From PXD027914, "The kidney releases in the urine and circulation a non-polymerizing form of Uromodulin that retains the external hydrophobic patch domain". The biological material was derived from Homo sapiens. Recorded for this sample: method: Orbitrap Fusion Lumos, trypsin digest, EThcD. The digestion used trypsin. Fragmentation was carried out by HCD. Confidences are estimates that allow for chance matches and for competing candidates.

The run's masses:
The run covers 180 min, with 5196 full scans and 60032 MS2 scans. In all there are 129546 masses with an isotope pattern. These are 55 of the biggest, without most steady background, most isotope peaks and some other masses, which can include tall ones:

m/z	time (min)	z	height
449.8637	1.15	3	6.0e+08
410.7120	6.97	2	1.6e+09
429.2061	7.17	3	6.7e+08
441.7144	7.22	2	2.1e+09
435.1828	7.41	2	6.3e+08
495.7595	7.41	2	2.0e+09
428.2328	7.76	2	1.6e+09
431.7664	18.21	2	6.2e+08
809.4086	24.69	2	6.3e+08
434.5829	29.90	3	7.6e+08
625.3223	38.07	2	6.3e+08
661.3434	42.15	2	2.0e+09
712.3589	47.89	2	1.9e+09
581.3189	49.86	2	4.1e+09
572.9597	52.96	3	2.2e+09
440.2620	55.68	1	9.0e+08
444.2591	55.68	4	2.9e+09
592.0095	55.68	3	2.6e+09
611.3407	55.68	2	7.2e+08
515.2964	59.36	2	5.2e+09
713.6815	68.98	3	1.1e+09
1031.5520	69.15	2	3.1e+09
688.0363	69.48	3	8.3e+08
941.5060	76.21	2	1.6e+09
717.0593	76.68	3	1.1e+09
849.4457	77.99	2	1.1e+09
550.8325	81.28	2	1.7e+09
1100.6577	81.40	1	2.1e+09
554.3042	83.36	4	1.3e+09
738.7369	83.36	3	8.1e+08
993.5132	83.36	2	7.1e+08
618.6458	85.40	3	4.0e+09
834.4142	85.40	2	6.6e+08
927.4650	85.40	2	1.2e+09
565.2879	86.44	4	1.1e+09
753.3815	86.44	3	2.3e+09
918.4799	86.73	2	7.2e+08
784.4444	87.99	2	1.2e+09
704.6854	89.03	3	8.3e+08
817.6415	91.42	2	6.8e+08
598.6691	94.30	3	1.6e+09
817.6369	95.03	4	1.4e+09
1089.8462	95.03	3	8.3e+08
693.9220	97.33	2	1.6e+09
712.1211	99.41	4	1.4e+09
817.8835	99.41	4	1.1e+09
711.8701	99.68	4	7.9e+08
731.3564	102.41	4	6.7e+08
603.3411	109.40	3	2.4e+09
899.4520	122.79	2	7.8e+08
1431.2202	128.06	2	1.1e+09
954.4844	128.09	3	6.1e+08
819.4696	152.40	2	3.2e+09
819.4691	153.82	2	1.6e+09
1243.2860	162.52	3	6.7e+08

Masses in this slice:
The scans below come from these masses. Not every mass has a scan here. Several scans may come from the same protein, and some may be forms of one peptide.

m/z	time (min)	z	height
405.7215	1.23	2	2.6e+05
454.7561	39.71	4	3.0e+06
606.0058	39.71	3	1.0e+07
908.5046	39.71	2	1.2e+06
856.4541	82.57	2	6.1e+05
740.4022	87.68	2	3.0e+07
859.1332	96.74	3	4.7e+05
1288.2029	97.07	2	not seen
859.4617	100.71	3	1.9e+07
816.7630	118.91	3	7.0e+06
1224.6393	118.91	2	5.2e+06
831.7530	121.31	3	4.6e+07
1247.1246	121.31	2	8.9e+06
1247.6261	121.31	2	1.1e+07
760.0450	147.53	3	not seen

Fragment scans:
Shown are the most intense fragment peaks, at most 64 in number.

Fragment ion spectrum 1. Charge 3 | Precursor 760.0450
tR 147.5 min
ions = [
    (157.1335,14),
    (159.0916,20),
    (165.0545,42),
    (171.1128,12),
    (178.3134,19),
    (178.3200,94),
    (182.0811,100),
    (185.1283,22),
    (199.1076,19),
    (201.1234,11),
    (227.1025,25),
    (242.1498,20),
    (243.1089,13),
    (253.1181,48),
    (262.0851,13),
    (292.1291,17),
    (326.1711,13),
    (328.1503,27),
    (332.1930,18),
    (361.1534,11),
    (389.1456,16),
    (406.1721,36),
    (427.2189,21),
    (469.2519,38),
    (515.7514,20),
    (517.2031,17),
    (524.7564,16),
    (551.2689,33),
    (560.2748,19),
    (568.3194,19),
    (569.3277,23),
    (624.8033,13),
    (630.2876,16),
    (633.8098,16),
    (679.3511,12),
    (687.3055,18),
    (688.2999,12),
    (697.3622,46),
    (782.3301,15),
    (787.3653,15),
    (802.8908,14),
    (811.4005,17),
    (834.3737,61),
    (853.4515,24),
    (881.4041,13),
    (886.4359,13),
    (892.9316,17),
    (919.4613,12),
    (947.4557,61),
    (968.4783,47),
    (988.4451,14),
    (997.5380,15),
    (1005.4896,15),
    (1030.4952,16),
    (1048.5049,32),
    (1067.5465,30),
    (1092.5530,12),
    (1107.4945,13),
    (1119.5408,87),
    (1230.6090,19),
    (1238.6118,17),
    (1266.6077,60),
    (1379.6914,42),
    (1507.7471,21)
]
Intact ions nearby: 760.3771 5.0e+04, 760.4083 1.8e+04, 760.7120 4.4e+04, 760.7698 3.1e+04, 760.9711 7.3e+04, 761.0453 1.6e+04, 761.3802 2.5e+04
What it could be: {"NTGREEFLTAFLQNYQLAY": "99%"}
Source protein: IgGFc-binding protein (FCGBP, Q9Y6R7)
Labelled peaks: LA-CO internal = 157.1335, y1 = 182.0811, LA internal = 185.1283, LQ internal = 242.1498, QN internal = 243.1089, y2 = 253.1181, YQ internal = 292.1291, QNY internal = 406.1721, b9-H2O++ = 515.7514, b9++ = 524.7564, b10-H2O++ = 551.2689, b10++ = 560.2748, b11-H2O++ = 624.8033, b11++ = 633.8098, b6 = 687.3055, b14-NH3++ = 802.8908, b14++ = 811.4005, b7 = 834.3737, b15++ = 892.9316, a8 = 919.4613, b8 = 947.4557, b9-H2O = 1030.4952, b9 = 1048.5049, b10 = 1119.5408, y10 = 1230.6090, a11 = 1238.6118, b11 = 1266.6077, b12 = 1379.6914, b13 = 1507.7471

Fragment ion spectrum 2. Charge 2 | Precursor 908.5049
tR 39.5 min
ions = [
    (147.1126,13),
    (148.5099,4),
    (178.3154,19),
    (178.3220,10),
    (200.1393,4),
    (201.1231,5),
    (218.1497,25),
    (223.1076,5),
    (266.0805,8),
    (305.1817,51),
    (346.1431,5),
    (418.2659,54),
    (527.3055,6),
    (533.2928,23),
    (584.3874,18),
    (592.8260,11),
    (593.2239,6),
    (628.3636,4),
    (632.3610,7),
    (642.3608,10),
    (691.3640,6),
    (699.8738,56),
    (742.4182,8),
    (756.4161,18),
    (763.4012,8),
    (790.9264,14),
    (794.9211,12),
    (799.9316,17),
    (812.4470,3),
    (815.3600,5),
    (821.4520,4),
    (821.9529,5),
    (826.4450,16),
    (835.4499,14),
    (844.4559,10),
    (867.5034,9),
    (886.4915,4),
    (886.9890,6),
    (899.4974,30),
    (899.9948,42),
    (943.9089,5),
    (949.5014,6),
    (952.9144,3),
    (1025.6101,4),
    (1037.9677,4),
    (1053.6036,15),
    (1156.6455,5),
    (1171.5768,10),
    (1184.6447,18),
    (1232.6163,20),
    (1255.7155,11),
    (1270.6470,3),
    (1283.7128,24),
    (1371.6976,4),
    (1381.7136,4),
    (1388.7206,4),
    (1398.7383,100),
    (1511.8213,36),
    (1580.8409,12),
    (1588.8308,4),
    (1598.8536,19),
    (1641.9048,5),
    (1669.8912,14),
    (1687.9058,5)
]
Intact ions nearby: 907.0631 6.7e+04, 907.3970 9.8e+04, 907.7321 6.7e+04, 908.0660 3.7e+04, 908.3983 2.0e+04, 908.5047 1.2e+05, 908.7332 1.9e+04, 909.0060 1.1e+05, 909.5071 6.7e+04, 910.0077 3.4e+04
What it could be: {"KVTVRPGESVMVN(+0.98)ISAK": "99%"}
Source protein: IgGFc-binding protein (FCGBP, Q9Y6R7)
Labelled peaks: y1 = 147.1126, y2-H2O = 200.1393, y2-NH3 = 201.1231, y2 = 218.1497, y3 = 305.1817, MVN(+0.98) internal = 346.1431, y4 = 418.2659, b10++ = 527.3055, y5 = 533.2928, b5 = 584.3874, b11++ = 592.8260, y6 = 632.3610, b12++ = 642.3608, b13-NH3++ = 691.3640, b13++ = 699.8738, b14++ = 756.4161, y7 = 763.4012, b15-H2O++ = 790.9264, y15++ = 794.9211, b15++ = 799.9316, b16-H2O++ = 826.4450, b16++ = 835.4499, y16++ = 844.4559, b8 = 867.5034, parent-H2O++ = 899.4974, parent-NH3++ = 899.9948, y9 = 949.5014, a10 = 1025.6101, b10 = 1053.6036, a11 = 1156.6455, b11 = 1184.6447, y12 = 1232.6163, a12 = 1255.7155, b12 = 1283.7128, y13-NH3 = 1371.6976, b13-NH3 = 1381.7136, y13 = 1388.7206, b13 = 1398.7383, b14 = 1511.8213, b15-H2O = 1580.8409, y15 = 1588.8308, b15 = 1598.8536, a16 = 1641.9048, b16 = 1669.8912, y16 = 1687.9058

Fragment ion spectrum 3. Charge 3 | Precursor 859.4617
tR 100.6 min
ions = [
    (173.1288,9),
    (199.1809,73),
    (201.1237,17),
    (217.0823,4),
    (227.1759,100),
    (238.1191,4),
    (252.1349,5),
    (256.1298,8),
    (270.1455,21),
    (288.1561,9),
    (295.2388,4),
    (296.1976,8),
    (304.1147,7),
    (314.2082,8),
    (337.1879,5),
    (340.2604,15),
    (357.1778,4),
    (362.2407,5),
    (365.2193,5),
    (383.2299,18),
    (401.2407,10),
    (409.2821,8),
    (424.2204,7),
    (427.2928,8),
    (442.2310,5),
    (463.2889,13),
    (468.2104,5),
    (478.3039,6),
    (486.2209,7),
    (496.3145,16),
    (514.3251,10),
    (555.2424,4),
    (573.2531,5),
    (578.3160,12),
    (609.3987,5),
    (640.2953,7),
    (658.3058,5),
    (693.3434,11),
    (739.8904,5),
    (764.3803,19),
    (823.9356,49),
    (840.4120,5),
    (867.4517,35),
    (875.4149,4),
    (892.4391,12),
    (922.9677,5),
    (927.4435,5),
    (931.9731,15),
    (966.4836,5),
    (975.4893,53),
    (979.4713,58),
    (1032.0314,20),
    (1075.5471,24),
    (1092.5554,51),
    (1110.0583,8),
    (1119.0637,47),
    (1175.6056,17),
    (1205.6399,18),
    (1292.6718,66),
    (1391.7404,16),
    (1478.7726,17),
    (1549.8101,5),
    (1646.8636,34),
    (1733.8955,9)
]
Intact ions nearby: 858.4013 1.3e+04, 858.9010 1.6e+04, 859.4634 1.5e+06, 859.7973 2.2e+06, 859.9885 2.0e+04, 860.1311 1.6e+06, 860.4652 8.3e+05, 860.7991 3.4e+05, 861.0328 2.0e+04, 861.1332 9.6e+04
What it could be: {"LLISSLSESPASVSILSQADN(+0.98)TSKK": "99%"}
Source protein: IgGFc-binding protein (FCGBP, Q9Y6R7)
Labelled peaks: IS-CO internal = 173.1288, a2 = 199.1809, IS internal = 201.1237, SE internal = 217.0823, b2 = 227.1759, SPA-H2O internal = 238.1191, SPA internal = 256.1298, ISS-H2O internal = 270.1455, ISS internal = 288.1561, LIS-H2O internal = 296.1976, SES internal = 304.1147, LIS internal = 314.2082, b3 = 340.2604, y3 = 362.2407, LISS internal = 401.2407, b4-H2O = 409.2821, b4 = 427.2928, PASVS internal = 442.2310, y4 = 463.2889, b5-H2O = 496.3145, b5 = 514.3251, y5 = 578.3160, b6-H2O = 609.3987, y6 = 693.3434, y14++ = 739.8904, y7 = 764.3803, y16++ = 823.9356, y17++ = 867.4517, y8-NH3 = 875.4149, y8 = 892.4391, y18-H2O++ = 922.9677, y18++ = 931.9731, y19-H2O++ = 966.4836, y19++ = 975.4893, y9 = 979.4713, y20++ = 1032.0314, y21++ = 1075.5471, y10 = 1092.5554, y22-H2O++ = 1110.0583, y22++ = 1119.0637, y23++ = 1175.6056, y11 = 1205.6399, y12 = 1292.6718, y13 = 1391.7404, y14 = 1478.7726, y15 = 1549.8101, y16 = 1646.8636, y17 = 1733.8955

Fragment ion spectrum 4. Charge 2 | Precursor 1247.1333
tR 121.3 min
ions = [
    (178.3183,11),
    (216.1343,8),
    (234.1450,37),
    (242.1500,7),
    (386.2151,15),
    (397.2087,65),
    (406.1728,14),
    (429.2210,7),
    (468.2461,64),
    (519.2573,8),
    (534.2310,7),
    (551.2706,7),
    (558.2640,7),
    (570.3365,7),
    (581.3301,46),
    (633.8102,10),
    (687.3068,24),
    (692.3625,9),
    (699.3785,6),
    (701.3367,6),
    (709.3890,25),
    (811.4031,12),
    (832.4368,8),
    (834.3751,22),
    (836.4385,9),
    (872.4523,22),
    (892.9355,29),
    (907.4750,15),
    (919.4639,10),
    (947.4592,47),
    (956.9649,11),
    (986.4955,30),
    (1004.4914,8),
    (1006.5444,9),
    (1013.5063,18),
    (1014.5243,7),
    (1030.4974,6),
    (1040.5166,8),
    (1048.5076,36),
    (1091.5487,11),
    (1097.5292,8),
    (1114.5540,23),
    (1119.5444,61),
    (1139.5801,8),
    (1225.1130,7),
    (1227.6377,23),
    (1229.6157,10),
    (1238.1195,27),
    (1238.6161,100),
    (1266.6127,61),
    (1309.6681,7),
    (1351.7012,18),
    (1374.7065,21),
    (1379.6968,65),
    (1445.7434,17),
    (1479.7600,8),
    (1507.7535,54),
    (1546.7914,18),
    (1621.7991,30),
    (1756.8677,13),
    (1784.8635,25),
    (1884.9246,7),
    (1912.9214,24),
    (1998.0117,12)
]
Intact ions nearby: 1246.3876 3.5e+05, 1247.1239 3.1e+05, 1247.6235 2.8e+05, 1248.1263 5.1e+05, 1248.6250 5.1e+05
Compared with scan 1, this peptide measures about 215.14 Da heavier. Shared peaks include that scan's b9, b10, b11, b11++, b12, b13, b14++ and b15++. Moved by the same mass: that scan's y2 to 468.2461 (y4 here), y10 to 1445.7434 (y12 here).
What it could be: {"NTGREEFLTAFLQNYQLAYSK": "90%"}
Source protein: IgGFc-binding protein (FCGBP, Q9Y6R7)
Labelled peaks: y2-H2O = 216.1343, y2 = 234.1450, LQ internal = 242.1500, y3 = 397.2087, QNY internal = 406.1728, b4 = 429.2210, y4 = 468.2461, LQNY internal = 519.2573, QNYQ internal = 534.2310, b10-H2O++ = 551.2706, b5 = 558.2640, y5 = 581.3301, b11++ = 633.8102, b6 = 687.3068, y6-NH3 = 692.3625, y6 = 709.3890, b14++ = 811.4031, b7 = 834.3751, y7 = 872.4523, b15++ = 892.9355, a8 = 919.4639, b8 = 947.4592, b16++ = 956.9649, y8 = 986.4955, b17++ = 1013.5063, b9-H2O = 1030.4974, b18-NH3++ = 1040.5166, b9 = 1048.5076, a10 = 1091.5487, y9-NH3 = 1097.5292, y9 = 1114.5540, b10 = 1119.5444, y19++ = 1139.5801, y10 = 1227.6377, parent-H2O++ = 1238.1195, parent-NH3++ = 1238.6161, b11 = 1266.6127, a12 = 1351.7012, y11 = 1374.7065, b12 = 1379.6968, y12 = 1445.7434, a13 = 1479.7600, b13 = 1507.7535, y13 = 1546.7914, b14 = 1621.7991, a15 = 1756.8677, b15 = 1784.8635, a16 = 1884.9246, b16 = 1912.9214

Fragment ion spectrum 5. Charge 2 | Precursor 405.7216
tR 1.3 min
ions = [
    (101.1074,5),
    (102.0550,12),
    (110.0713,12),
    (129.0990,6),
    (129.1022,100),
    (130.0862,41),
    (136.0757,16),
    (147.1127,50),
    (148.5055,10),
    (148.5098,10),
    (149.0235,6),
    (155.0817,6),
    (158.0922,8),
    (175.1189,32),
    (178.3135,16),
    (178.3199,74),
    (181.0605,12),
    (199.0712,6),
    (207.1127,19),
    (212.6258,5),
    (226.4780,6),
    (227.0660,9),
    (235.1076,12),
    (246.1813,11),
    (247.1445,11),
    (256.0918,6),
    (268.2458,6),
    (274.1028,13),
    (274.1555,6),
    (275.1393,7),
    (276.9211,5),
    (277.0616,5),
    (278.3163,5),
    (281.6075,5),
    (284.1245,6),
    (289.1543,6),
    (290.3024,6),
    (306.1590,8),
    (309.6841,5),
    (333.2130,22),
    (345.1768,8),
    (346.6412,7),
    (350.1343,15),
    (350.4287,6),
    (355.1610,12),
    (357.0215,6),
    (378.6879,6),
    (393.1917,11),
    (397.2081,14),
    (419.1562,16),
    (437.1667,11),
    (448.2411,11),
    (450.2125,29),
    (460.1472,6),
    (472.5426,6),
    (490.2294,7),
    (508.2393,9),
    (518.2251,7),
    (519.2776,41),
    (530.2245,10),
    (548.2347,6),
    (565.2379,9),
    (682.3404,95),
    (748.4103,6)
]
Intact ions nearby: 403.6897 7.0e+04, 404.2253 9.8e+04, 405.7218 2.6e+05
What it could be: {"KFSDSVK": "90%"}
Source protein: Cell cycle progression protein 1 (CCPG1, Q9ULG6)
Labelled peaks: a1 = 101.1074, y1-H2O = 129.1022, y1-NH3 = 130.0862, y1 = 147.1127, y2 = 246.1813, y3 = 333.2130, FSD internal = 350.1343, parent-NH3++ = 397.2081, FSDS internal = 437.1667, y4 = 448.2411, b5-NH3 = 548.2347, y6 = 682.3404

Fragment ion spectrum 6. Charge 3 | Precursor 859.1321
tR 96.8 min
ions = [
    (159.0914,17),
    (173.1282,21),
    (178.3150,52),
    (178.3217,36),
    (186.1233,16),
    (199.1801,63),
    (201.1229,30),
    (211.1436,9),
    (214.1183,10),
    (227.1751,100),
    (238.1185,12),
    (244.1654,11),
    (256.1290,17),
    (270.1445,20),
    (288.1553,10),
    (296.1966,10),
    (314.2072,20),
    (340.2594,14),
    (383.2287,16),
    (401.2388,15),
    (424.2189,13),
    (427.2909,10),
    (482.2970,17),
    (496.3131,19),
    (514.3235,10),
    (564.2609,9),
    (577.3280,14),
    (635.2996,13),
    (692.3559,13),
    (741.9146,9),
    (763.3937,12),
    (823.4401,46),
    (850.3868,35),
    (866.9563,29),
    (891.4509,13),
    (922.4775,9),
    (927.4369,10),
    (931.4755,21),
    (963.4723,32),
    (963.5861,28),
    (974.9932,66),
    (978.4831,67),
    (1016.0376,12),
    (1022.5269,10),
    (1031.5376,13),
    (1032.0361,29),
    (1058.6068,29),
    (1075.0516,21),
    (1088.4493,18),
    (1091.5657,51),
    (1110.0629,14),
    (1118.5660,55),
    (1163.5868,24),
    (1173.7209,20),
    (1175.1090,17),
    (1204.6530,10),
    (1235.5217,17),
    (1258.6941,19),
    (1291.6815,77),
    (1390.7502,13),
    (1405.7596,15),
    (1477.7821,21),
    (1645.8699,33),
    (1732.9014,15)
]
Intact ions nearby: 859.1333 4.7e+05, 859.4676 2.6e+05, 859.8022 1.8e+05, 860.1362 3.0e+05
Against scan 3, the neutral mass is about 0.99 Da lighter. The peaks in common include that scan's b2, b3, b4 and b5. Shifted by that mass: that scan's y5 to 577.3280, y6 to 692.3559, y7 to 763.3937, y8 to 891.4509, y9 to 978.4831.
What it could be: {"LLISSLSESPASVSILSQADNTSKK": "99%"}
Source protein: IgGFc-binding protein (FCGBP, Q9Y6R7)
Labelled peaks: IS-CO internal = 173.1282, a2 = 199.1801, IS internal = 201.1229, b2 = 227.1751, SPA-H2O internal = 238.1185, SPA internal = 256.1290, ISS-H2O internal = 270.1445, ISS internal = 288.1553, LIS-H2O internal = 296.1966, LIS internal = 314.2072, b3 = 340.2594, LISS internal = 401.2388, b4 = 427.2909, b5-H2O = 496.3131, b5 = 514.3235, y5 = 577.3280, y6 = 692.3559, y7 = 763.3937, y16++ = 823.4401, y17++ = 866.9563, y8 = 891.4509, y18-H2O++ = 922.4775, y18++ = 931.4755, y19++ = 974.9932, y9 = 978.4831, y20-H2O++ = 1022.5269, y20++ = 1031.5376, y20++ M+1 = 1032.0361, y21++ = 1075.0516, y10 = 1091.5657, y22-NH3++ = 1110.0629, y22++ = 1118.5660, y23++ = 1175.1090, y11 = 1204.6530, y12 = 1291.6815, y13 = 1390.7502, y14 = 1477.7821, y16 = 1645.8699, y17 = 1732.9014

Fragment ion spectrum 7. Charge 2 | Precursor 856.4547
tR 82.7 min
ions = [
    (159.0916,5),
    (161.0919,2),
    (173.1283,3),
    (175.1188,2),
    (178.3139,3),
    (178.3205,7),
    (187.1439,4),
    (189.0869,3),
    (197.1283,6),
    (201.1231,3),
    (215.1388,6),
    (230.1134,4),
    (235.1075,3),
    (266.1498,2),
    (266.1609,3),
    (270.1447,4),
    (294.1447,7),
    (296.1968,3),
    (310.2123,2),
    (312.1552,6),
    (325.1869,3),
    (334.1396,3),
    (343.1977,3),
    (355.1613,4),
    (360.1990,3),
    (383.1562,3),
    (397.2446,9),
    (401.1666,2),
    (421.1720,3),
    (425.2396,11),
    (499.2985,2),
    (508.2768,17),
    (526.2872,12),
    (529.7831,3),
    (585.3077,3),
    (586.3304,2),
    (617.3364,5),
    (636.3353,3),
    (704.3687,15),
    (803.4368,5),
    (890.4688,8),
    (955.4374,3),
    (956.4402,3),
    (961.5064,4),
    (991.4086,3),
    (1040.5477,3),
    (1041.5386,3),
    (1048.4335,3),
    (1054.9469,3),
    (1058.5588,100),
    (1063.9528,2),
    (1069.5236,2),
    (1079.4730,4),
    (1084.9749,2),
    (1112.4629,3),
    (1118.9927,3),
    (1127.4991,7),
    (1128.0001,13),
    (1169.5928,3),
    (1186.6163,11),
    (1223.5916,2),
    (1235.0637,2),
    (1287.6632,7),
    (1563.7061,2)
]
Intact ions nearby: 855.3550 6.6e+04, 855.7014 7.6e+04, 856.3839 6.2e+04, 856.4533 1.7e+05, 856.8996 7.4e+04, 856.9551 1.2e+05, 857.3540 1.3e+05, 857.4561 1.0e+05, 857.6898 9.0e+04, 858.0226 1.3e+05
What it could be: unidentified

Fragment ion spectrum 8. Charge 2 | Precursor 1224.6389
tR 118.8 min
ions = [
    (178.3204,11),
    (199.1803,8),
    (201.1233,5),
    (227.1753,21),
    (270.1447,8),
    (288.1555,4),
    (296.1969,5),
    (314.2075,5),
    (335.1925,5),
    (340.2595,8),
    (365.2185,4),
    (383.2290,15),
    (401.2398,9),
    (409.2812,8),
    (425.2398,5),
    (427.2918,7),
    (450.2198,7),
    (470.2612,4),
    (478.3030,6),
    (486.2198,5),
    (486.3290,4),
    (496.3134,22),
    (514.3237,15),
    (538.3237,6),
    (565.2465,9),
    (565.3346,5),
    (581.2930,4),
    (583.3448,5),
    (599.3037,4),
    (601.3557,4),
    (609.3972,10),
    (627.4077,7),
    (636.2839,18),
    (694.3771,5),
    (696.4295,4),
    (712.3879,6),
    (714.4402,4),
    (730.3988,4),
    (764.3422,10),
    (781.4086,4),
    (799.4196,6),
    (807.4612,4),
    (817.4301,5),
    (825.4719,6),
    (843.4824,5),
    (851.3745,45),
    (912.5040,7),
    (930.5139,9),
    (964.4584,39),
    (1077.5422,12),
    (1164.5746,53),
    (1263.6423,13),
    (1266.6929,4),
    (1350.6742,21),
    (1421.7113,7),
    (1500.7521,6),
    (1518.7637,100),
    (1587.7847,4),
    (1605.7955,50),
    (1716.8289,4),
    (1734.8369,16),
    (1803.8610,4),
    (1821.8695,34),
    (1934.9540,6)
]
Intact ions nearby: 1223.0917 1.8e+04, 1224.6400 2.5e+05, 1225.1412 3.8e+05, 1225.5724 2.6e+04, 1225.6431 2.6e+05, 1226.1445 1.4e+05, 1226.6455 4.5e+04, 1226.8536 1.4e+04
Against scan 3, the neutral mass is about 128.10 Da lighter. The peaks in common include scan 3's b2, b3, b4 and b5. Shifted by that mass: scan 3's y4 to 335.1925 (y3 here), y5 to 450.2198 (y4 here), y6 to 565.2465 (y5 here), y7 to 636.2839 (y6 here), y8 to 764.3422 (y7 here).
What it could be: {"LLISSLSESPASVSILSQADN(+0.98)TSK": "99%"}
Source protein: IgGFc-binding protein (FCGBP, Q9Y6R7)
Labelled peaks: a2 = 199.1803, IS internal = 201.1233, b2 = 227.1753, ISS-H2O internal = 270.1447, ISS internal = 288.1555, LIS-H2O internal = 296.1969, LIS internal = 314.2075, y3 = 335.1925, b3 = 340.2595, LISS internal = 401.2398, b4-H2O = 409.2812, b4 = 427.2918, y4 = 450.2198, a5 = 486.3290, b5-H2O = 496.3134, b5 = 514.3237, y5 = 565.2465, b6-H2O = 609.3972, b6 = 627.4077, y6 = 636.2839, b7-H2O = 696.4295, b7 = 714.4402, y7 = 764.3422, b8-H2O = 825.4719, b8 = 843.4824, y8 = 851.3745, b9-H2O = 912.5040, b9 = 930.5139, y9 = 964.4584, y10 = 1077.5422, y11 = 1164.5746, y12 = 1263.6423, b13-H2O = 1266.6929, y13 = 1350.6742, y14 = 1421.7113, y15-H2O = 1500.7521, y15 = 1518.7637, y16-H2O = 1587.7847, y16 = 1605.7955, y17-H2O = 1716.8289, y17 = 1734.8369, y18-H2O = 1803.8610, y18 = 1821.8695, y19 = 1934.9540

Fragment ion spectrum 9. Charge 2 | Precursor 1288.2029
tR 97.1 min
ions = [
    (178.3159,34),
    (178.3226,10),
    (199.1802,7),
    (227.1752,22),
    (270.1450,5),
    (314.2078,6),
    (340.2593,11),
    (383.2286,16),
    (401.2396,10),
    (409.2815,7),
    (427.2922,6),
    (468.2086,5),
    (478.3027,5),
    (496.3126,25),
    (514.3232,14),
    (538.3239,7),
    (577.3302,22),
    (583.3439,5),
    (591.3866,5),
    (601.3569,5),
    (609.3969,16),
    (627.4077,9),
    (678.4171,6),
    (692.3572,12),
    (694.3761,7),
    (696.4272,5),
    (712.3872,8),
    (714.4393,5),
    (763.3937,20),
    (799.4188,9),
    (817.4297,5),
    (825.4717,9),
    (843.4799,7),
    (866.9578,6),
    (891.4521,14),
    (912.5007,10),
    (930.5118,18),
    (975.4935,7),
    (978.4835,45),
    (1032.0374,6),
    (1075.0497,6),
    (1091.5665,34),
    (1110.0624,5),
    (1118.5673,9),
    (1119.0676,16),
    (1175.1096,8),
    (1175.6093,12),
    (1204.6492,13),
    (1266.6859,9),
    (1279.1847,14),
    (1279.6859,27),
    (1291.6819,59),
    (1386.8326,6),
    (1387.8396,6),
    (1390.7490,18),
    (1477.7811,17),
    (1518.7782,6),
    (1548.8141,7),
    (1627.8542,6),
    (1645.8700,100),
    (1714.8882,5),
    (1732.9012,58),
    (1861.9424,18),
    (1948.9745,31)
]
The same neutral mass as scan 6, at another charge and at about the same time. Recurring here: that scan's y13, y14, y16, y17, y17++, y21++, y22++ and y23++.
What it could be: {"LLISSLSESPASVSILSQADNTSKK": "99%"}
Source protein: IgGFc-binding protein (FCGBP, Q9Y6R7)
Labelled peaks: a2 = 199.1802, b2 = 227.1752, LIS internal = 314.2078, b3 = 340.2593, LISS internal = 401.2396, b4-H2O = 409.2815, b4 = 427.2922, b5-H2O = 496.3126, b5 = 514.3232, y5 = 577.3302, b6-H2O = 609.3969, b6 = 627.4077, y6 = 692.3572, b7-H2O = 696.4272, b7 = 714.4393, y7 = 763.3937, b8-H2O = 825.4717, b8 = 843.4799, y17++ = 866.9578, y8 = 891.4521, b9-H2O = 912.5007, b9 = 930.5118, y9 = 978.4835, y21++ = 1075.0497, y10 = 1091.5665, y22-NH3++ = 1110.0624, y22++ = 1118.5673, y22++ M+1 = 1119.0676, y23++ = 1175.1096, y23++ M+1 = 1175.6093, y11 = 1204.6492, b13-H2O = 1266.6859, parent-H2O++ = 1279.1847, parent-NH3++ = 1279.6859, y12 = 1291.6819, y13 = 1390.7490, y14 = 1477.7811, y15 = 1548.8141, y16-H2O = 1627.8542, y16 = 1645.8700, y17-H2O = 1714.8882, y17 = 1732.9012, y18 = 1861.9424, y19 = 1948.9745

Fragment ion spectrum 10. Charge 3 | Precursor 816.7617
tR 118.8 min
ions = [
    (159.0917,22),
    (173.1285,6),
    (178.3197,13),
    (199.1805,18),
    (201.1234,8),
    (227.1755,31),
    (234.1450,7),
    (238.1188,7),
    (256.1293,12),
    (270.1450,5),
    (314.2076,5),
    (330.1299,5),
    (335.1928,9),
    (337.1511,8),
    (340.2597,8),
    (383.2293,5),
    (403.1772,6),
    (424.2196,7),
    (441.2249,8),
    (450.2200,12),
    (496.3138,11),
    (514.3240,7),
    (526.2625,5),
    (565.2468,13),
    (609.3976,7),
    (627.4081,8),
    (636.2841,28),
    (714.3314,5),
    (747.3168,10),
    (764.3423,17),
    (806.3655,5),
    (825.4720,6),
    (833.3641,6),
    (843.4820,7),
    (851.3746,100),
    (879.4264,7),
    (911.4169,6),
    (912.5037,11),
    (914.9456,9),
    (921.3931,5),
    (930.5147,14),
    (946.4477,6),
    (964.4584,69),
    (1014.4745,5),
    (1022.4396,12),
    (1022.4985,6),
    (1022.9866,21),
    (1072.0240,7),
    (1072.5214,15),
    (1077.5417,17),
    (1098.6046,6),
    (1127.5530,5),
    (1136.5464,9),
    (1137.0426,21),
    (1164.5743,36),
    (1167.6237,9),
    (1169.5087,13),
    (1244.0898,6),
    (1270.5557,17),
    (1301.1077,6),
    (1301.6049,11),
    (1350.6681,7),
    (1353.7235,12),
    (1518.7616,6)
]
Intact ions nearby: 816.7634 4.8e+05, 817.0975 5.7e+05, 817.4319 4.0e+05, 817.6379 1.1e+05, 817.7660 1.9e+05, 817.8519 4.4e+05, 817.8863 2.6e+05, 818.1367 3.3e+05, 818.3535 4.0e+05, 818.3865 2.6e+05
Same neutral mass as scan 8, at another charge and at about the same time. Shared peaks include that scan's y6, y7, y8, y9, y10, y11, y13 and y15.
What it could be: {"LLISSLSESPASVSILSQADN(+0.98)TSK": "99%"}
Source protein: IgGFc-binding protein (FCGBP, Q9Y6R7)
Labelled peaks: IS-CO internal = 173.1285, a2 = 199.1805, IS internal = 201.1234, b2 = 227.1755, y2 = 234.1450, SPA-H2O internal = 238.1188, SPA internal = 256.1293, LIS internal = 314.2076, y3 = 335.1928, b3 = 340.2597, y4 = 450.2200, b5-H2O = 496.3138, b5 = 514.3240, y5 = 565.2468, b6-H2O = 609.3976, b6 = 627.4081, y6 = 636.2841, y7-NH3 = 747.3168, y7 = 764.3423, b8-H2O = 825.4720, y8-H2O = 833.3641, b8 = 843.4820, y8 = 851.3746, b9-H2O = 912.5037, b9 = 930.5147, y9-H2O = 946.4477, y9 = 964.4584, y10 = 1077.5417, b11 = 1098.6046, y11 = 1164.5743, b12-H2O = 1167.6237, y13 = 1350.6681, b14-H2O = 1353.7235, y15 = 1518.7616

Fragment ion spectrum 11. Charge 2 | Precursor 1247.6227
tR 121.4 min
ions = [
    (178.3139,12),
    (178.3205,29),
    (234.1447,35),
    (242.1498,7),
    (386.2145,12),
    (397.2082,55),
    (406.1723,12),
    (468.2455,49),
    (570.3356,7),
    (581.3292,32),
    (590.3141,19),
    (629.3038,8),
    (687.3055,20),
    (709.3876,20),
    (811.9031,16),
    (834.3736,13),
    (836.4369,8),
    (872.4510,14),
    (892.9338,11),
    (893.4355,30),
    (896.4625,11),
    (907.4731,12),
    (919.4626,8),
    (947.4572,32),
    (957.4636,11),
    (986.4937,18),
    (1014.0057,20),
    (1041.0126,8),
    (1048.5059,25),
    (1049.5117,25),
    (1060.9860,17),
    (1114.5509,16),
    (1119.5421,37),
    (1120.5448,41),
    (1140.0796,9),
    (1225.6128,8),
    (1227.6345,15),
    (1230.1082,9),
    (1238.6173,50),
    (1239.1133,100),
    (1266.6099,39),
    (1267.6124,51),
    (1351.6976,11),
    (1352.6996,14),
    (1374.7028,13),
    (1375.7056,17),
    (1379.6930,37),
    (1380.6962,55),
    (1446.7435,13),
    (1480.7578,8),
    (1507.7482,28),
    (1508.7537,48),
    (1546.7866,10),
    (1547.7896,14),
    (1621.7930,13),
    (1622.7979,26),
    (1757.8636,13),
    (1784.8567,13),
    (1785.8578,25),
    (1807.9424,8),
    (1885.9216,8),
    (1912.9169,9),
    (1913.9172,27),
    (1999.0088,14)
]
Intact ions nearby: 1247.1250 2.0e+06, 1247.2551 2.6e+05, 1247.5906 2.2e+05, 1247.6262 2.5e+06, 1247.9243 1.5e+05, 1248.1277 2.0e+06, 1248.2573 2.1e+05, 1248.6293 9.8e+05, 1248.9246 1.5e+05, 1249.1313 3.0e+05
What it could be: {"NTGREEFLTAFLQNYQLAYSK selected as M+1": "90%"}
Source protein: IgGFc-binding protein (FCGBP, Q9Y6R7)
Labelled peaks: y2 = 234.1447, LQ internal = 242.1498, y3 = 397.2082, QNY internal = 406.1723, y4 = 468.2455, y5 = 581.3292, b6 = 687.3055, y6 = 709.3876, b7 = 834.3736, y7 = 872.4510, b15++ = 892.9338, b15++ M+1 = 893.4355, a8 = 919.4626, b8 = 947.4572, y8 = 986.4937, b9 = 1048.5059, b9 M+1 = 1049.5117, y9 = 1114.5509, b10 = 1119.5421, b10 M+1 = 1120.5448, y10 = 1227.6345, parent-NH3++ = 1238.6173, parent-NH3++ M+1 = 1239.1133, b11 = 1266.6099, b11 M+1 = 1267.6124, a12 = 1351.6976, a12 M+1 = 1352.6996, y11 = 1374.7028, y11 M+1 = 1375.7056, b12 = 1379.6930, b12 M+1 = 1380.6962, b13 = 1507.7482, b13 M+1 = 1508.7537, y13 = 1546.7866, y13 M+1 = 1547.7896, b14 = 1621.7930, b14 M+1 = 1622.7979, b15 = 1784.8567, b15 M+1 = 1785.8578, b16 = 1912.9169, b16 M+1 = 1913.9172

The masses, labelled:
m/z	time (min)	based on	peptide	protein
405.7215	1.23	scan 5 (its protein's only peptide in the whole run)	KFSDSVK	CCPG1 (rests on one peptide)
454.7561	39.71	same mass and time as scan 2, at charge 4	KVTVRPGESVMVN(+0.98)ISAK	FCGBP
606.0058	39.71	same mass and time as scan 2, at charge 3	KVTVRPGESVMVN(+0.98)ISAK	FCGBP
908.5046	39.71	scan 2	KVTVRPGESVMVN(+0.98)ISAK	FCGBP
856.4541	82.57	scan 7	unlabelled	-
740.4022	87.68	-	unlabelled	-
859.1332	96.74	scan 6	LLISSLSESPASVSILSQADNTSKK	FCGBP
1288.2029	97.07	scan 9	LLISSLSESPASVSILSQADNTSKK	FCGBP
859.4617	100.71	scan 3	LLISSLSESPASVSILSQADN(+0.98)TSKK	FCGBP
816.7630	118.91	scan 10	LLISSLSESPASVSILSQADN(+0.98)TSK	FCGBP
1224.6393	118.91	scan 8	LLISSLSESPASVSILSQADN(+0.98)TSK	FCGBP
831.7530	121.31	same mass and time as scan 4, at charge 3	NTGREEFLTAFLQNYQLAYSK	FCGBP
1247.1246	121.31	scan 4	NTGREEFLTAFLQNYQLAYSK	FCGBP
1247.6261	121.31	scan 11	NTGREEFLTAFLQNYQLAYSK selected as M+1	FCGBP
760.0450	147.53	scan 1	NTGREEFLTAFLQNYQLAY	FCGBP

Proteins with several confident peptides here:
- Scans 1, 2, 3, 4, 6, 8, 9, 10 and 11: 5 peptides of IgGFc-binding protein (FCGBP, Q9Y6R7). These scans cover residues 30-50 and 55-95 of its 5405 residues.